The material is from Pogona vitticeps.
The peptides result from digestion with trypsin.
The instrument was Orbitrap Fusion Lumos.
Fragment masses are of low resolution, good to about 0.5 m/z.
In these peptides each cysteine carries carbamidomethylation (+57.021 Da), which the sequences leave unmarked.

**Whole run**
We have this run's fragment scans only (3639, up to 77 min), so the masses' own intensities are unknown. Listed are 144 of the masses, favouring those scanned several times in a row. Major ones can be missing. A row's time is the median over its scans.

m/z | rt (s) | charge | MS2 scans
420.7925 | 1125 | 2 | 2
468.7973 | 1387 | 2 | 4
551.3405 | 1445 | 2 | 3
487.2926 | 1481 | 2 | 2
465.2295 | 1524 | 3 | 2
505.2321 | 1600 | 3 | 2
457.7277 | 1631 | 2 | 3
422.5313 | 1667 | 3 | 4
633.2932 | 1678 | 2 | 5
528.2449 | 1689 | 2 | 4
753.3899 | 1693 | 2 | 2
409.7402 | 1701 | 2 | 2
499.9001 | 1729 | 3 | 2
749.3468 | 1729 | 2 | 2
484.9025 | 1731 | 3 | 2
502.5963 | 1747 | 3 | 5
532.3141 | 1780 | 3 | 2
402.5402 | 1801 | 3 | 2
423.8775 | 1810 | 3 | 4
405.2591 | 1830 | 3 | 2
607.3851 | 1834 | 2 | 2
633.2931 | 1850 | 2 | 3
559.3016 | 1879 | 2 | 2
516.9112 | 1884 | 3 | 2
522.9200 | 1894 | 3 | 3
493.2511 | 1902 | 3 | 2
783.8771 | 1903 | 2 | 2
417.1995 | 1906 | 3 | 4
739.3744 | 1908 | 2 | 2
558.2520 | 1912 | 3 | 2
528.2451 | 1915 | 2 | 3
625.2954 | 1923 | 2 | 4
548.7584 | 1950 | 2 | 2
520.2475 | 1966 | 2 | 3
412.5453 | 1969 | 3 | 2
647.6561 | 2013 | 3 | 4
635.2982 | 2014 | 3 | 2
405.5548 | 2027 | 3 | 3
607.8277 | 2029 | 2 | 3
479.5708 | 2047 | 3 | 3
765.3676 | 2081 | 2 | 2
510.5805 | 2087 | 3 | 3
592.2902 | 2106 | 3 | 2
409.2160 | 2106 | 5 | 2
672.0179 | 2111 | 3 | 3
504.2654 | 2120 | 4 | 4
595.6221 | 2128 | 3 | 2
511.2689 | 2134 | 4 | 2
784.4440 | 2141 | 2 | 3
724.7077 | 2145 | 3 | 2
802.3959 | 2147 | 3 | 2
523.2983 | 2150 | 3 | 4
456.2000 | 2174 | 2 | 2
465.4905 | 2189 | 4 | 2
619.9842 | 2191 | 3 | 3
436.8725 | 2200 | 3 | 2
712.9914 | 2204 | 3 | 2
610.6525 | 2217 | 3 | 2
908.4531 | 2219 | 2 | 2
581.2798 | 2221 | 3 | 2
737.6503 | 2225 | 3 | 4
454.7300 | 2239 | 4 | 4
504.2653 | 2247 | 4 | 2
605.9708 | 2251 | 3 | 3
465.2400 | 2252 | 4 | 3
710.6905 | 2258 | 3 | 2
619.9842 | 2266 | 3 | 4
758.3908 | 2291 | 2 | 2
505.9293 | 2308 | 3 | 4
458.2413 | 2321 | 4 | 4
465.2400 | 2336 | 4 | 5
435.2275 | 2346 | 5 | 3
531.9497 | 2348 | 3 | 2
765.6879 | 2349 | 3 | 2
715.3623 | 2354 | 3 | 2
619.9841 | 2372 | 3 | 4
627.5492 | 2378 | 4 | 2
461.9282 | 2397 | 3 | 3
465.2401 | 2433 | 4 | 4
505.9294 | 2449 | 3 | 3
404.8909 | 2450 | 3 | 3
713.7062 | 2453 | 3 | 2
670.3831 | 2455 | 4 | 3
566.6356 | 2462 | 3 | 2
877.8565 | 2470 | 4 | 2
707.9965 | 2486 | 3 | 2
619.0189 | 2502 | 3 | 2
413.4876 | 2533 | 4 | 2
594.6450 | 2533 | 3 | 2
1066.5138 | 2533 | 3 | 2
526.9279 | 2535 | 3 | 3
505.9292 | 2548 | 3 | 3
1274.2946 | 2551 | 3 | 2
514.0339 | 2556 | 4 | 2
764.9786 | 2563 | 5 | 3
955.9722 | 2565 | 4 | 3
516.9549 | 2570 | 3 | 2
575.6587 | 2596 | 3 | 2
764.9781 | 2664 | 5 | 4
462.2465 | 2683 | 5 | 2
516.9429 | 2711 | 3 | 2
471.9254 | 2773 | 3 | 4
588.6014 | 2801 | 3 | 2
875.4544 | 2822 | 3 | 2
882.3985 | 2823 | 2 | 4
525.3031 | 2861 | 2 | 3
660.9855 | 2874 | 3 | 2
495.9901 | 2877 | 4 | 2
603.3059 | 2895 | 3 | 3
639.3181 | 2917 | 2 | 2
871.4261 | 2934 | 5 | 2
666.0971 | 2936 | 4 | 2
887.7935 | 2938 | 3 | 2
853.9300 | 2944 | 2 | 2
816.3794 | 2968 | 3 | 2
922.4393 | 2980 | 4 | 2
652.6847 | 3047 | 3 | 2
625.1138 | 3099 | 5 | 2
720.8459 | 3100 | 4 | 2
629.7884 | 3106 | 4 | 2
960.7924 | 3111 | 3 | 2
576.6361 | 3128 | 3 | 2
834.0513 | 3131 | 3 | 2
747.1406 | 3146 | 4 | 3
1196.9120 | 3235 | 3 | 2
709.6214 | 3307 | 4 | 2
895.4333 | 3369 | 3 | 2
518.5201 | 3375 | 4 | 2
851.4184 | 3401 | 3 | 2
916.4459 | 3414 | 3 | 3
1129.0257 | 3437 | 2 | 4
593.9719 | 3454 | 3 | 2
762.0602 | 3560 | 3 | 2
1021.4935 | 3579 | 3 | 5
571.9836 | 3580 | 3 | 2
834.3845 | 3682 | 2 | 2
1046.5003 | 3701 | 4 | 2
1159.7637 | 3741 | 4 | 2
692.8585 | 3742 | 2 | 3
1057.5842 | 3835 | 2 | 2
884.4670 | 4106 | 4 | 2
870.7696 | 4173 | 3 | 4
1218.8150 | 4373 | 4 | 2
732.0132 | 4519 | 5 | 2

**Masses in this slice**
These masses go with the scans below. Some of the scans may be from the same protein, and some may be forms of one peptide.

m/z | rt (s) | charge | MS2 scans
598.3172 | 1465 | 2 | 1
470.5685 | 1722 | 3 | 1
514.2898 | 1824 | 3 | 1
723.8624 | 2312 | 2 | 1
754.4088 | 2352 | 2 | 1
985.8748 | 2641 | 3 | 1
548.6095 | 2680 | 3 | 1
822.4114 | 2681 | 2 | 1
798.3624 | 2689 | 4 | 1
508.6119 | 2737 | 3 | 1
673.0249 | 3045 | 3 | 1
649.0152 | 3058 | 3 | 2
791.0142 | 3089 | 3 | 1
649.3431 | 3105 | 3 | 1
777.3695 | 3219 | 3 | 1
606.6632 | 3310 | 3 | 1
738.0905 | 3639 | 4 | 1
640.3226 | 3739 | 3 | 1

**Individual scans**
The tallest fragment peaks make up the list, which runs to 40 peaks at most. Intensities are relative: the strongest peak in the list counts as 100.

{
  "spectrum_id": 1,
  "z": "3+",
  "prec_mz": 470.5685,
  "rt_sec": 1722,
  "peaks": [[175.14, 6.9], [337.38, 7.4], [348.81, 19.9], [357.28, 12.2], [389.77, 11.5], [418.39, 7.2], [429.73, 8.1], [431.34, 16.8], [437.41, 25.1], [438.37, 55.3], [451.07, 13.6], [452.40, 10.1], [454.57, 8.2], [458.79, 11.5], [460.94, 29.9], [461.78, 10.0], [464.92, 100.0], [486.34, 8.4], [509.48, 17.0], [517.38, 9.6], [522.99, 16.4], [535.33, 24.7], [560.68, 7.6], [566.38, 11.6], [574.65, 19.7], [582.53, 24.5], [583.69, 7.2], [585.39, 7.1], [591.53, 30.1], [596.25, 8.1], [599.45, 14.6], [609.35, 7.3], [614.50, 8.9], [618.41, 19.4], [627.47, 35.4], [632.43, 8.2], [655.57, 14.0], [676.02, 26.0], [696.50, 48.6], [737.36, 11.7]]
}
Best hit: RSSSVRSDAAMSR
Estimated probability: 0.99
Protein: Junctophilin (JPH1, A0A6J0TAR7)
Ions assigned: 175.14 y1, 535.33 y5, 737.36 y7, 389.77 y11+++, 627.47 y12++, 418.39 b4, 337.38 b6++, 438.37 b8++, 509.48 b10++, 609.35 b12-H2O++, 517.38 b5 or y5-H2O, 574.65 b11++ or y11-H2O++, 618.41 b12++ or y12-H2O++

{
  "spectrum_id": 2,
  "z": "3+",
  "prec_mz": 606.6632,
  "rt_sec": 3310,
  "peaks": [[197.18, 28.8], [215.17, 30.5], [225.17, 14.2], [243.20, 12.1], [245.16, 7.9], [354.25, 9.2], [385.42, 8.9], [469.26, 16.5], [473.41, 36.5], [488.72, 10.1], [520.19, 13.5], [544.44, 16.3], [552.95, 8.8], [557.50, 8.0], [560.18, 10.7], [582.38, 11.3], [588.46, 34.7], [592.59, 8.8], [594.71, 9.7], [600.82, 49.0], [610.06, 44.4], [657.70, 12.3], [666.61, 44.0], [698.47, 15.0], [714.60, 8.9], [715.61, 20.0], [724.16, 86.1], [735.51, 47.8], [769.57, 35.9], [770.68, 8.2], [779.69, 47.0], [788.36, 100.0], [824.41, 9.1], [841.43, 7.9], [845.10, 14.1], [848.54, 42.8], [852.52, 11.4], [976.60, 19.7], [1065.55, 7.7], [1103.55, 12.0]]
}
Best hit: ELEDLNQKLFDLRGK
Estimated probability: 0.50
Competing matches: EIEDLNQKIFDLRGK (0.50)
Mass alone cannot separate the I and L versions.
Protein: Troponin I, cardiac muscle (TNNI3, A0ABM5EI20)
Ions assigned (first sequence): 473.41 y4, 588.46 y5, 735.51 y6, 848.54 y7, 976.60 y8, 488.72 y8++, 552.95 y9++, 610.06 y10++, 666.61 y11++, 724.16 y12++, 788.36 y13++, 845.10 y14++, 243.20 b2, 657.70 y11-H2O++, 225.17 b2-H2O, 354.25 b3-H2O, 469.26 b4-H2O, 582.38 b5-H2O, 824.41 b7-H2O, 1065.55 b9-H2O, 215.17 a2, 600.82 prec-H2O+++

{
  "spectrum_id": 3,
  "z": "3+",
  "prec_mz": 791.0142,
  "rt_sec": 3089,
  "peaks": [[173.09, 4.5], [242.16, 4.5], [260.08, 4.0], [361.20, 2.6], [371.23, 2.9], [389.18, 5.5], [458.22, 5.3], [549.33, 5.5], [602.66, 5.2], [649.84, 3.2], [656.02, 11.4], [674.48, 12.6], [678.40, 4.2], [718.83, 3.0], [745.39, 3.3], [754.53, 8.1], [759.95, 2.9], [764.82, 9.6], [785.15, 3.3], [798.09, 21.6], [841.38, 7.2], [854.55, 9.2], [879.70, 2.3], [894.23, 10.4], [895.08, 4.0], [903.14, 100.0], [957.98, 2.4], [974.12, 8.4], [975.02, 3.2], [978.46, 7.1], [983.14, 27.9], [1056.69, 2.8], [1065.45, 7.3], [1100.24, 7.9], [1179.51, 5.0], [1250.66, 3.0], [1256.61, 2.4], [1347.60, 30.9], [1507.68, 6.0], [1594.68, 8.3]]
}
Best hit: TASFCPLSCPANSHYELCTR
Estimated probability: 0.99
Protein: IgGFc-binding protein-like (LOC110091491, A0A6J0VEM1)
Ions assigned: 549.33 y4, 678.40 y5, 841.38 y6, 978.46 y7, 1065.45 y8, 1179.51 y9, 1250.66 y10, 1347.60 y11, 674.48 y11++, 1507.68 y12, 754.53 y12++, 1594.68 y13, 798.09 y13++, 854.55 y14++, 903.14 y15++, 983.14 y16++, 656.02 y16+++, 1056.69 y17++, 1100.24 y18++, 173.09 b2, 260.08 b3, 745.39 y12-H2O++, 974.12 y16-H2O++, 242.16 b3-H2O, 894.23 y15-H2O++ or y15-NH3++, 785.15 prec-H2O+++

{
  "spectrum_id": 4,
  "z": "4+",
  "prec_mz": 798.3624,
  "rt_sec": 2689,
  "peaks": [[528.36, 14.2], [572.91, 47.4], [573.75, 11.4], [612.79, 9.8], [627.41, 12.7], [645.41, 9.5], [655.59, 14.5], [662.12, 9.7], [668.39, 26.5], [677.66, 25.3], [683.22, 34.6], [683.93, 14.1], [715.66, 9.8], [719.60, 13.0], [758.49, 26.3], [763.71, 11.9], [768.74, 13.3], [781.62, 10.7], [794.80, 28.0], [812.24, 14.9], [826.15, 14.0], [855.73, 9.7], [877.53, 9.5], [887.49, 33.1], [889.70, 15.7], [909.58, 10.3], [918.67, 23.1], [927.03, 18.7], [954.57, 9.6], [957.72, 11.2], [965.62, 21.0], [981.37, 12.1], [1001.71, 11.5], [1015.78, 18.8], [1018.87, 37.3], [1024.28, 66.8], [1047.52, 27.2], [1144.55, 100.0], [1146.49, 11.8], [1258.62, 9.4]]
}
Best hit: HCDARPLMQAEKPDEGPNPCEMVQQPR
Estimated probability: 0.99
Protein: Voltage-dependent calcium channel subunit alpha-2/delta-1 isoform X1 (CACNA2D1, A0ABM5GGN8)
Ions assigned: 528.36 y4, 627.41 y5, 758.49 y6, 887.49 y7, 1047.52 y8, 1144.55 y9, 572.91 y9++, 1258.62 y10, 877.53 y15++, 927.03 y24+++, 1018.87 y26+++, 981.37 b8, 655.59 b11++, 719.60 b12++, 918.67 b16++, 1024.28 b18++, 683.22 b18+++, 715.66 b19+++, 855.73 b22+++, 909.58 b16-H2O++

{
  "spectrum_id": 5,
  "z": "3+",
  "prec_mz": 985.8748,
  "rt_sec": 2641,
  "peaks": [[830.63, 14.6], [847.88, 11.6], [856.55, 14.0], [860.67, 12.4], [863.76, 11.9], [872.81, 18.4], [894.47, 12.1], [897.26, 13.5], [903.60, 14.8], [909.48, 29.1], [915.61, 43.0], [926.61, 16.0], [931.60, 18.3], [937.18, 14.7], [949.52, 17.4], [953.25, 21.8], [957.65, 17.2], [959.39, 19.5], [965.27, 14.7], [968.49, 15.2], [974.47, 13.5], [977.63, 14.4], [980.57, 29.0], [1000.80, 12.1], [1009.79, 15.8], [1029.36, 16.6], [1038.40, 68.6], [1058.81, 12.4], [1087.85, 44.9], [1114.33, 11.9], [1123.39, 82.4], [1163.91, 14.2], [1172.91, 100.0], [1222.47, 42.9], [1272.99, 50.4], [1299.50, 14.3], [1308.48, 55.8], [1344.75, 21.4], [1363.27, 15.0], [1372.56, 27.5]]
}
Best hit: VLQATVVAVGTGSKGKDGETRPVSVSVGEK
Estimated probability: 0.90
Protein: 10 kDa heat shock protein, mitochondrial (HSPE1, A0A6J0TQY0)
Ions assigned: 1344.75 y13, 959.39 y19++, 1009.79 y20++, 1038.40 y21++, 1087.85 y22++, 1123.39 y23++, 1172.91 y24++, 1222.47 y25++, 1272.99 y26++, 1308.48 y27++, 1372.56 y28++, 915.61 y28+++

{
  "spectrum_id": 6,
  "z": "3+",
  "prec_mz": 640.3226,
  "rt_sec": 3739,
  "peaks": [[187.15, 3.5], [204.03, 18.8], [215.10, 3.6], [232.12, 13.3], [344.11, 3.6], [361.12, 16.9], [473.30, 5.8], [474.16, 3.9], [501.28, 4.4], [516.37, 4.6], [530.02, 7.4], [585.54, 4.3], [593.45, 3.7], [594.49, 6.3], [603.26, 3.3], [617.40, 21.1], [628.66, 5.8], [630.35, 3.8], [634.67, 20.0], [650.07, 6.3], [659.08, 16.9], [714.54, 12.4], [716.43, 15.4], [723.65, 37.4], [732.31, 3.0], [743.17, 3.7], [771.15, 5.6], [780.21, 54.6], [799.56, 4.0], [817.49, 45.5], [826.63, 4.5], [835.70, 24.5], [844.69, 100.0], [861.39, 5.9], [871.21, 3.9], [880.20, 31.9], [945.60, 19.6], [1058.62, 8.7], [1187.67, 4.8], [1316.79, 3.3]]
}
Best hit: CAELEEELKTVTNNLR
Estimated probability: 0.99
Protein: Tropomyosin alpha-1 chain isoform X22 (TPM1, A0ABM5EYB5)
Ions assigned: 516.37 y4, 617.40 y5, 716.43 y6, 817.49 y7, 945.60 y8, 473.30 y8++, 1058.62 y9, 530.02 y9++, 1187.67 y10, 594.49 y10++, 1316.79 y11, 659.08 y11++, 723.65 y12++, 780.21 y13++, 844.69 y14++, 880.20 y15++, 232.12 b2, 361.12 b3, 603.26 b5, 732.31 b6, 861.39 b7, 799.56 y7-H2O, 585.54 y10-H2O++, 650.07 y11-H2O++, 714.54 y12-H2O++, 771.15 y13-H2O++, 835.70 y14-H2O++, 871.21 y15-H2O++, 215.10 b2-NH3, 593.45 b10-H2O++, 204.03 a2, 634.67 prec-H2O+++

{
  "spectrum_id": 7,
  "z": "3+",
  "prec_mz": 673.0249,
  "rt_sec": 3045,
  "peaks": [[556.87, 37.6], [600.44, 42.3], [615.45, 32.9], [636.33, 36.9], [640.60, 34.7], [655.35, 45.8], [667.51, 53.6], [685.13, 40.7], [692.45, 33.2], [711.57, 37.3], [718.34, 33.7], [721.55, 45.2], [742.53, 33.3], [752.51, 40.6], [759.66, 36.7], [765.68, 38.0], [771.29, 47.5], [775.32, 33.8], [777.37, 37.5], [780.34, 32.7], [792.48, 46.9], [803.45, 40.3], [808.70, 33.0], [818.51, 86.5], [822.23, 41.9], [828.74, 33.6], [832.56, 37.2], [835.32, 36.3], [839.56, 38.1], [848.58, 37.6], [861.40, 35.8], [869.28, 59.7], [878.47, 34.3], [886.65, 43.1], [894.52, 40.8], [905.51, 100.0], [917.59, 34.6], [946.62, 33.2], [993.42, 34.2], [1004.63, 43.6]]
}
Best hit: SSSSKSSSFKVSPLTFNVK
Estimated probability: 0.99
Protein: Caveolae-associated protein 2 (CAVIN2, A0A6J0UZT4)
Ions assigned: 721.55 y6, 818.51 y7, 905.51 y8, 1004.63 y9, 640.60 y11++, 771.29 y14++, 835.32 y15++, 878.47 y16++, 556.87 b11++, 600.44 b12++, 886.65 b17++

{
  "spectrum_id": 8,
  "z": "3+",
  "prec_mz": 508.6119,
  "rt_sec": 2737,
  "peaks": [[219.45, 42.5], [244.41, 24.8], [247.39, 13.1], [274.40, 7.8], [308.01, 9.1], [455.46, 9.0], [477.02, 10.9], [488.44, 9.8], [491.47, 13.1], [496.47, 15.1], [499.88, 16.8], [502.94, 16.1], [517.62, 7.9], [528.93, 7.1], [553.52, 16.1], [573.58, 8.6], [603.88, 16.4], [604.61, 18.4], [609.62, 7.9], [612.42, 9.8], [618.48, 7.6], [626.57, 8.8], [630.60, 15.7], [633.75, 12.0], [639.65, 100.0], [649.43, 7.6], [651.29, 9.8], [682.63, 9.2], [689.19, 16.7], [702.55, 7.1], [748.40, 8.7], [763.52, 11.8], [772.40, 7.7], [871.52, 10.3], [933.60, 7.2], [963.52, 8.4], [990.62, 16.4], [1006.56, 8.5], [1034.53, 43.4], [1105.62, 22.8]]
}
Best hit: FVATDGGITRVYPK
Estimated probability: 0.99
Protein: Voltage-dependent calcium channel subunit alpha-2/delta-1 isoform X1 (CACNA2D1, A0ABM5GGN8)
Ions assigned: 763.52 y6, 933.60 y8, 990.62 y9, 1105.62 y10, 553.52 y10++, 603.88 y11++, 639.65 y12++, 689.19 y13++, 488.44 y4-H2O, 630.60 y12-H2O++, 502.94 prec-H2O+++

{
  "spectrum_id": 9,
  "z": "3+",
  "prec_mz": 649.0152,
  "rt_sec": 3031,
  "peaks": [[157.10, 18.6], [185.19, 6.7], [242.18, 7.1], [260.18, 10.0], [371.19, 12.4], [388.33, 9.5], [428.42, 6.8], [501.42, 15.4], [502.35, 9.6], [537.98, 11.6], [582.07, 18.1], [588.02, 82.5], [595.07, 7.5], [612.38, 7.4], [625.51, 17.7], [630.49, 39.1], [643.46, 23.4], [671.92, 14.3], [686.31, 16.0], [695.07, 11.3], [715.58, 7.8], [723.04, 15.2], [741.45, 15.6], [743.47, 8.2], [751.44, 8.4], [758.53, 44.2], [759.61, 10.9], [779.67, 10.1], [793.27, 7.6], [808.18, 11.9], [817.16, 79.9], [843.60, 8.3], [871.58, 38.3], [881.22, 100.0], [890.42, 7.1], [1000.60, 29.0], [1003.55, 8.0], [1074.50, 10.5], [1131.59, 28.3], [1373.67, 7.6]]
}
Best hit: ALKDEEKMEIQEIQLK
Estimated probability: 0.50
Competing matches: ALKDEEKMELQEIQLK (0.50)
Mass alone cannot separate the I and L versions.
Protein: Tropomyosin alpha-1 chain isoform X22 (TPM1, A0ABM5EYB5)
Ions assigned (first sequence): 260.18 y2, 388.33 y3, 501.42 y4, 758.53 y6, 871.58 y7, 1000.60 y8, 1131.59 y9, 695.07 y11++, 817.16 y13++, 881.22 y14++, 588.02 y14+++, 625.51 y15+++, 185.19 b2, 428.42 b4, 686.31 b6, 1074.50 b9, 537.98 b9++, 723.04 b12++, 779.67 b13++, 843.60 b14++, 242.18 y2-H2O, 371.19 y3-NH3, 612.38 y5-H2O, 741.45 y6-NH3, 808.18 y13-H2O++, 157.10 b3++ or a2, 630.49 y5 or y10++

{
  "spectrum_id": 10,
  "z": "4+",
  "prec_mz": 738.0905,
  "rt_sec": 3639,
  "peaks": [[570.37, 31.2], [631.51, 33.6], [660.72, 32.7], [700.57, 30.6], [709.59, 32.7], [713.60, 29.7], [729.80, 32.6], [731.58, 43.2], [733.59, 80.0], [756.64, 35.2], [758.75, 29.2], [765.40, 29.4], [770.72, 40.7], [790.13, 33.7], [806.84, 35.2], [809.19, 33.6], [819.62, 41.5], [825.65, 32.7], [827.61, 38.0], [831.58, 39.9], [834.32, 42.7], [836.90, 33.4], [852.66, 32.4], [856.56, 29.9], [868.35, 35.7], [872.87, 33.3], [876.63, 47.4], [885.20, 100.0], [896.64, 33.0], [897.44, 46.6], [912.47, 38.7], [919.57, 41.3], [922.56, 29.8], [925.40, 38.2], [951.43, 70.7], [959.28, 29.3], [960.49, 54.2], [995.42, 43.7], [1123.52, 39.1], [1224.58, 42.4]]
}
Best hit: VYPKSAGEYWTENAETYEMSFYKR
Estimated probability: 0.90
Protein: Voltage-dependent calcium channel subunit alpha-2/delta-1 isoform X1 (CACNA2D1, A0ABM5GGN8)
Ions assigned: 960.49 y7, 1123.52 y8, 1224.58 y9, 834.32 y13++, 885.20 y14++, 995.42 b17++ or b9, 733.59 prec-H2O++++

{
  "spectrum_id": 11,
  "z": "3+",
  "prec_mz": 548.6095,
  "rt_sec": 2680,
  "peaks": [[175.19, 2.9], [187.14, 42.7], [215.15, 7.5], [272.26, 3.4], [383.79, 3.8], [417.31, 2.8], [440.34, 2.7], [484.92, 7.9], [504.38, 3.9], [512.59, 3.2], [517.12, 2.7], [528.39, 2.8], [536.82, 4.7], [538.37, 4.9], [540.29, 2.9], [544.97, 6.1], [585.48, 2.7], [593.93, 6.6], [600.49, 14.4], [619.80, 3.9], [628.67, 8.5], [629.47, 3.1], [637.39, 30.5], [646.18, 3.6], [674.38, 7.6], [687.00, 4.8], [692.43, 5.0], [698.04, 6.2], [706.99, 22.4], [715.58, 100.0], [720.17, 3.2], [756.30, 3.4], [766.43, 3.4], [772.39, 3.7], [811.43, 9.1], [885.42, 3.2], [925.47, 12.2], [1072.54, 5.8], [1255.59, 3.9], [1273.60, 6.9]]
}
Best hit: TIGVSNFNHEQIER
Estimated probability: 0.99
Protein: Aldo-keto reductase family 1 member B1 isoform X1 (AKR1B1, A0A6J0V4A6)
Ions assigned: 175.19 y1, 417.31 y3, 674.38 y5, 811.43 y6, 925.47 y7, 1072.54 y8, 536.82 y8++, 593.93 y9++, 1273.60 y10, 637.39 y10++, 687.00 y11++, 715.58 y12++, 215.15 b2, 272.26 b3, 1255.59 y10-H2O, 440.34 b5-H2O, 187.14 a2, 628.67 y10-H2O++ or y10-NH3++

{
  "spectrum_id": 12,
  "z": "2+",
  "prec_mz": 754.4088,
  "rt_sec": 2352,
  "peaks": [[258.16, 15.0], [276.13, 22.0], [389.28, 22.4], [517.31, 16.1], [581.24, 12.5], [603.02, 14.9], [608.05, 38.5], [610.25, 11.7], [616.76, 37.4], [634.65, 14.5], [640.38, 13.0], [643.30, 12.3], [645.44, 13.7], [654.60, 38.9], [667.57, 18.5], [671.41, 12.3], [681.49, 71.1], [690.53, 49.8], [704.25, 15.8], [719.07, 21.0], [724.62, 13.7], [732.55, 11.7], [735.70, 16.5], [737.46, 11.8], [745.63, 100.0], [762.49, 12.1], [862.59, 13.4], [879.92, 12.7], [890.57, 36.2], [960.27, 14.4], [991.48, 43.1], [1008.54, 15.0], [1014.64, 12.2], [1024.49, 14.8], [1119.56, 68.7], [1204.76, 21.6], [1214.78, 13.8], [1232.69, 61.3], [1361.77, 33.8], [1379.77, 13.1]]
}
Best hit: AEFAERSVTKLEK
Estimated probability: 0.99
Protein: Tropomyosin alpha-1 chain isoform X22 (TPM1, A0ABM5EYB5)
Ions assigned: 276.13 y2, 389.28 y3, 517.31 y4, 654.60 y11++, 719.07 y12++, 704.25 b6, 890.57 b8, 991.48 b9, 1119.56 b10, 1232.69 b11, 616.76 b11++, 1361.77 b12, 681.49 b12++, 258.16 y2-H2O, 645.44 y11-H2O++, 745.63 prec-H2O++

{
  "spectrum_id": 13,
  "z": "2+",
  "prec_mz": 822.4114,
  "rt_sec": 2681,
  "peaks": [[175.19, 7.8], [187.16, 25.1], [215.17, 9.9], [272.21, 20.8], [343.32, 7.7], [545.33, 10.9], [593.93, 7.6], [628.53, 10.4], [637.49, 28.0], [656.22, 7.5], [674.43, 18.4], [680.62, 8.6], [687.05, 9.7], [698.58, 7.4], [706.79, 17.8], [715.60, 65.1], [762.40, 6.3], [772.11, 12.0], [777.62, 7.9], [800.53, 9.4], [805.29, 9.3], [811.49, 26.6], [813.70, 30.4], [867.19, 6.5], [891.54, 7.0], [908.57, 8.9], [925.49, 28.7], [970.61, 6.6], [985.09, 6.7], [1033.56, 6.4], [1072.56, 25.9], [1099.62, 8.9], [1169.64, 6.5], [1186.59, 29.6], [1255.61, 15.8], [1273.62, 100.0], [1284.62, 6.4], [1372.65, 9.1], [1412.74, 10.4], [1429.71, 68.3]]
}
The same neutral mass as scan 11, at another charge and at about the same time. The peaks in common include scan 11's y6, y7, y8, y9++, y10, y10++, y11++ and y12++.
Best hit: TIGVSNFNHEQIER
Estimated probability: 0.99
Protein: Aldo-keto reductase family 1 member B1 isoform X1 (AKR1B1, A0A6J0V4A6)
Ions assigned: 175.19 y1, 545.33 y4, 674.43 y5, 811.49 y6, 925.49 y7, 1072.56 y8, 1186.59 y9, 593.93 y9++, 1273.62 y10, 637.49 y10++, 1372.65 y11, 687.05 y11++, 1429.71 y12, 715.60 y12++, 772.11 y13++, 215.17 b2, 272.21 b3, 970.61 b9, 1099.62 b10, 1169.64 y9-NH3, 1255.61 y10-H2O, 628.53 y10-H2O++, 1412.74 y12-NH3, 187.16 a2, 343.32 a4, 813.70 prec-H2O++

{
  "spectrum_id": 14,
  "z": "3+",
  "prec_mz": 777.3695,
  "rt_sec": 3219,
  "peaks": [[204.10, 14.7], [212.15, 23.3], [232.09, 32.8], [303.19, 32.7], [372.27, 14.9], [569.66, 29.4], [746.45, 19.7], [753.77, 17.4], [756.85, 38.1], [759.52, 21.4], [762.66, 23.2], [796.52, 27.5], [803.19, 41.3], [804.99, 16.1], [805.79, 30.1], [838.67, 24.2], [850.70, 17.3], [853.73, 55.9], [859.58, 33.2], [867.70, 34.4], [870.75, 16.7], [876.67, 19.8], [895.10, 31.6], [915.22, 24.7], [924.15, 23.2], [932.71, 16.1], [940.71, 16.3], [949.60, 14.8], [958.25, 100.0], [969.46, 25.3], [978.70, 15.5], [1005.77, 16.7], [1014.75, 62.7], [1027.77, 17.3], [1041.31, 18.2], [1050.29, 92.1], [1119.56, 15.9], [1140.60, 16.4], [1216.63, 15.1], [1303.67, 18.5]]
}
Best hit: ACALSSCINHKEYPFKIEY
Estimated probability: 0.90
Protein: Aldo-keto reductase family 1 member B1 isoform X1 (AKR1B1, A0A6J0V4A6)
Ions assigned: 796.52 y6, 1216.63 y9, 870.75 y13++, 958.25 y15++, 1014.75 y16++, 1050.29 y17++, 753.77 y18+++, 232.09 b2, 303.19 b3, 1005.77 y16-H2O++, 1041.31 y17-H2O++, 204.10 a2

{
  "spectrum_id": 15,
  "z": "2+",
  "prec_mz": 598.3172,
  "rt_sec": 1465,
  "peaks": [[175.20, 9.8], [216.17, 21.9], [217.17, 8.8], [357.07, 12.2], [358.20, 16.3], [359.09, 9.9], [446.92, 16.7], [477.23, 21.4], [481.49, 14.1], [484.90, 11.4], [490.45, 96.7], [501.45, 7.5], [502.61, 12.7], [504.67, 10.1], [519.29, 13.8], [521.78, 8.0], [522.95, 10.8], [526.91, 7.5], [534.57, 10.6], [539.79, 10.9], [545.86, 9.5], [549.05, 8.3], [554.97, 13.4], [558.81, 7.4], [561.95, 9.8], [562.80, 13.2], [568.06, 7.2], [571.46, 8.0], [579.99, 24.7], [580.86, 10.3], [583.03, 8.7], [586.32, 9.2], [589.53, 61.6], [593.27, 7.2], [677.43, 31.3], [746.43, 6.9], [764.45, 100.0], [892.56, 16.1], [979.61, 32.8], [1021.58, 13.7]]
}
Best hit: SESKSSISSKR
Estimated probability: 0.99
Protein: Junctophilin (JPH1, A0A6J0TAR7)
Ions assigned: 175.20 y1, 477.23 y4, 677.43 y6, 764.45 y7, 892.56 y8, 446.92 y8++, 979.61 y9, 490.45 y9++, 554.97 y10++, 519.29 b5, 1021.58 b10, 746.43 y7-H2O, 481.49 y9-H2O++, 545.86 y10-H2O++, 501.45 b5-H2O, 589.53 prec-H2O++

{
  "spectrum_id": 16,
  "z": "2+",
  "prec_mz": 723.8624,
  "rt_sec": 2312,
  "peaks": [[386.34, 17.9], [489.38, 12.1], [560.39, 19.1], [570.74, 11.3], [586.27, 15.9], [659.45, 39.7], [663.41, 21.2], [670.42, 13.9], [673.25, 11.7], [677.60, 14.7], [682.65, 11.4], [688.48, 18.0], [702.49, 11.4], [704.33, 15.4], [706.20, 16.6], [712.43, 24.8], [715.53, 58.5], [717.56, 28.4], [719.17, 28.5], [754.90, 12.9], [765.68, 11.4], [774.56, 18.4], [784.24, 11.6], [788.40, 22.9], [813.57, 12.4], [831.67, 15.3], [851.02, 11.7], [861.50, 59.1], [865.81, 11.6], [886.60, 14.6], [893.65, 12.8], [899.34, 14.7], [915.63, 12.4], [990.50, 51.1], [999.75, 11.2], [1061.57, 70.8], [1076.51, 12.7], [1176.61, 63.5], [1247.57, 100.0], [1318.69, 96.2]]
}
Best hit: KAADAESDVASLNR
Estimated probability: 0.99
Protein: Tropomyosin alpha-1 chain isoform X22 (TPM1, A0ABM5EYB5)
Ions assigned: 489.38 y4, 560.39 y5, 659.45 y6, 774.56 y7, 861.50 y8, 990.50 y9, 1061.57 y10, 1176.61 y11, 1247.57 y12, 1318.69 y13, 386.34 b4, 586.27 b6, 673.25 b7, 788.40 b8

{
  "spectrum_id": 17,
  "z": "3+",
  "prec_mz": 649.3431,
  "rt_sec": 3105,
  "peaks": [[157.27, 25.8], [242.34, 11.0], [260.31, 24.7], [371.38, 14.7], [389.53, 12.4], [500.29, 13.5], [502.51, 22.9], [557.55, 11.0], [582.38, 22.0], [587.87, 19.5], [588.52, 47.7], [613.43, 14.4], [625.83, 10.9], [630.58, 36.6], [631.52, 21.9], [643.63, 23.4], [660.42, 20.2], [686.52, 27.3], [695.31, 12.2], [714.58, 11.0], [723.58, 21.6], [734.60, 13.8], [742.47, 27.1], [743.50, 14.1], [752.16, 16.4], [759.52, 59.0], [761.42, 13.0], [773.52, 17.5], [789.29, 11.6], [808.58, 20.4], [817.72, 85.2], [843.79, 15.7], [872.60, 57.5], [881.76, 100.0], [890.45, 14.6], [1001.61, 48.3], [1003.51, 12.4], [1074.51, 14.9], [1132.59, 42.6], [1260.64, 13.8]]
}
Best hit: ALKDEEKMEIQEIQ(deam)LK
Estimated probability: 0.50
Competing matches: ALKDEEKMELQEIQ(deam)LK (0.50)
Mass alone cannot separate the I and L versions.
Protein: Tropomyosin alpha-1 chain isoform X22 (TPM1, A0ABM5EYB5)
Ions assigned (first sequence): 260.31 y2, 389.53 y3, 502.51 y4, 759.52 y6, 872.60 y7, 1001.61 y8, 1132.59 y9, 1260.64 y10, 630.58 y10++, 695.31 y11++, 817.72 y13++, 881.76 y14++, 625.83 y15+++, 686.52 b6, 1074.51 b9, 242.34 y2-H2O, 613.43 y5-H2O, 742.47 y6-NH3, 808.58 y13-H2O++, 157.27 a2 or b3++, 643.63 prec-H2O+++, 743.50 y6-NH3 iso1

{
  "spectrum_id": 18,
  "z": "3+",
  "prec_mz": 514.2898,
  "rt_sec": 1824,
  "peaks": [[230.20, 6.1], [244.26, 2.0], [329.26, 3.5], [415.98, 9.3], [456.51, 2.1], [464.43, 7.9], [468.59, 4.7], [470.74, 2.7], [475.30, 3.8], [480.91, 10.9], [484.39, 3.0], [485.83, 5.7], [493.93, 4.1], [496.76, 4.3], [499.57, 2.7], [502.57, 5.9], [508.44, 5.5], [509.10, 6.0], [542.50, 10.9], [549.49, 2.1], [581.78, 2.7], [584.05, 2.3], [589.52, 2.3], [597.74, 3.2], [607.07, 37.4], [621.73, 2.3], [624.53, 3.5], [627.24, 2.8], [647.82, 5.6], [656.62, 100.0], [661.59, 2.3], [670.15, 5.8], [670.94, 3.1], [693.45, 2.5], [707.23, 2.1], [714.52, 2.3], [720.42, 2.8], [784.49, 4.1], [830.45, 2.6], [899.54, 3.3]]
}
Best hit: TKVEIATSRTAHAR
Estimated probability: 0.99
Protein: Junctophilin (JPH1, A0A6J0TAR7)
Ions assigned: 899.54 y8, 485.83 y9++, 542.50 y10++, 607.07 y11++, 656.62 y12++, 720.42 y13++, 480.91 y13+++, 230.20 b2, 329.26 b3, 830.45 b8, 415.98 b8++, 493.93 b9++, 693.45 y6-H2O

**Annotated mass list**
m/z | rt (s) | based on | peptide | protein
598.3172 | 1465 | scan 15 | SESKSSISSKR | JPH1
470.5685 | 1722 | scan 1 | RSSSVRSDAAMSR | JPH1
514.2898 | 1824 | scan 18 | TKVEIATSRTAHAR | JPH1
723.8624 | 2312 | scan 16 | KAADAESDVASLNR | TPM1
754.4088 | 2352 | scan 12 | AEFAERSVTKLEK | TPM1
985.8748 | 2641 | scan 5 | VLQATVVAVGTGSKGKDGETRPVSVSVGEK | HSPE1
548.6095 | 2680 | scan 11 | TIGVSNFNHEQIER | AKR1B1
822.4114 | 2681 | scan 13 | TIGVSNFNHEQIER | AKR1B1
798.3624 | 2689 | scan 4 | HCDARPLMQAEKPDEGPNPCEMVQQPR | CACNA2D1
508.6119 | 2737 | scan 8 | FVATDGGITRVYPK | CACNA2D1
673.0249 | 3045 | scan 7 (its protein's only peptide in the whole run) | SSSSKSSSFKVSPLTFNVK | CAVIN2 (rests on one peptide)
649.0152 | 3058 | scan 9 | ALKDEEKMEIQEIQLK (I or L uncertain) | TPM1
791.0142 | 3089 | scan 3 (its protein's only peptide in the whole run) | TASFCPLSCPANSHYELCTR | IgGFc-binding protein-like (A0A6J0VEM1) (rests on one peptide)
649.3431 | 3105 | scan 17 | ALKDEEKMEIQEIQ(deam)LK (I or L uncertain) | TPM1
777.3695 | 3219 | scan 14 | ACALSSCINHKEYPFKIEY | AKR1B1
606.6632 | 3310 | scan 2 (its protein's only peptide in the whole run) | ELEDLNQKLFDLRGK (I or L uncertain) | TNNI3 (rests on one peptide)
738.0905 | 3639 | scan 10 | VYPKSAGEYWTENAETYEMSFYKR | CACNA2D1
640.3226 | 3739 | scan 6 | CAELEEELKTVTNNLR | TPM1

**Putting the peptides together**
- Scans 1, 15 and 18: 3 peptides of Junctophilin (JPH1, A0A6J0TAR7). These scans cover residues 225-247 and 372-385 of its 657 residues.
- Scans 4, 8 and 10: 3 peptides of Voltage-dependent calcium channel subunit alpha-2/delta-1 isoform X1 (CACNA2D1, A0ABM5GGN8). These scans cover residues 735-768 and 1027-1053 of its 1116 residues.
- Scans 6, 9, 12, 16 and 17: 4 peptides of Tropomyosin alpha-1 chain isoform X22 (TPM1, A0ABM5EYB5). These scans cover residues 77-90, 134-149, 190-205 and 239-251 of its 334 residues.
- Scans 11, 13 and 14: 2 peptides of Aldo-keto reductase family 1 member B1 isoform X1 (AKR1B1, A0A6J0V4A6). These scans cover residues 156-169 and 298-316 of its 316 residues.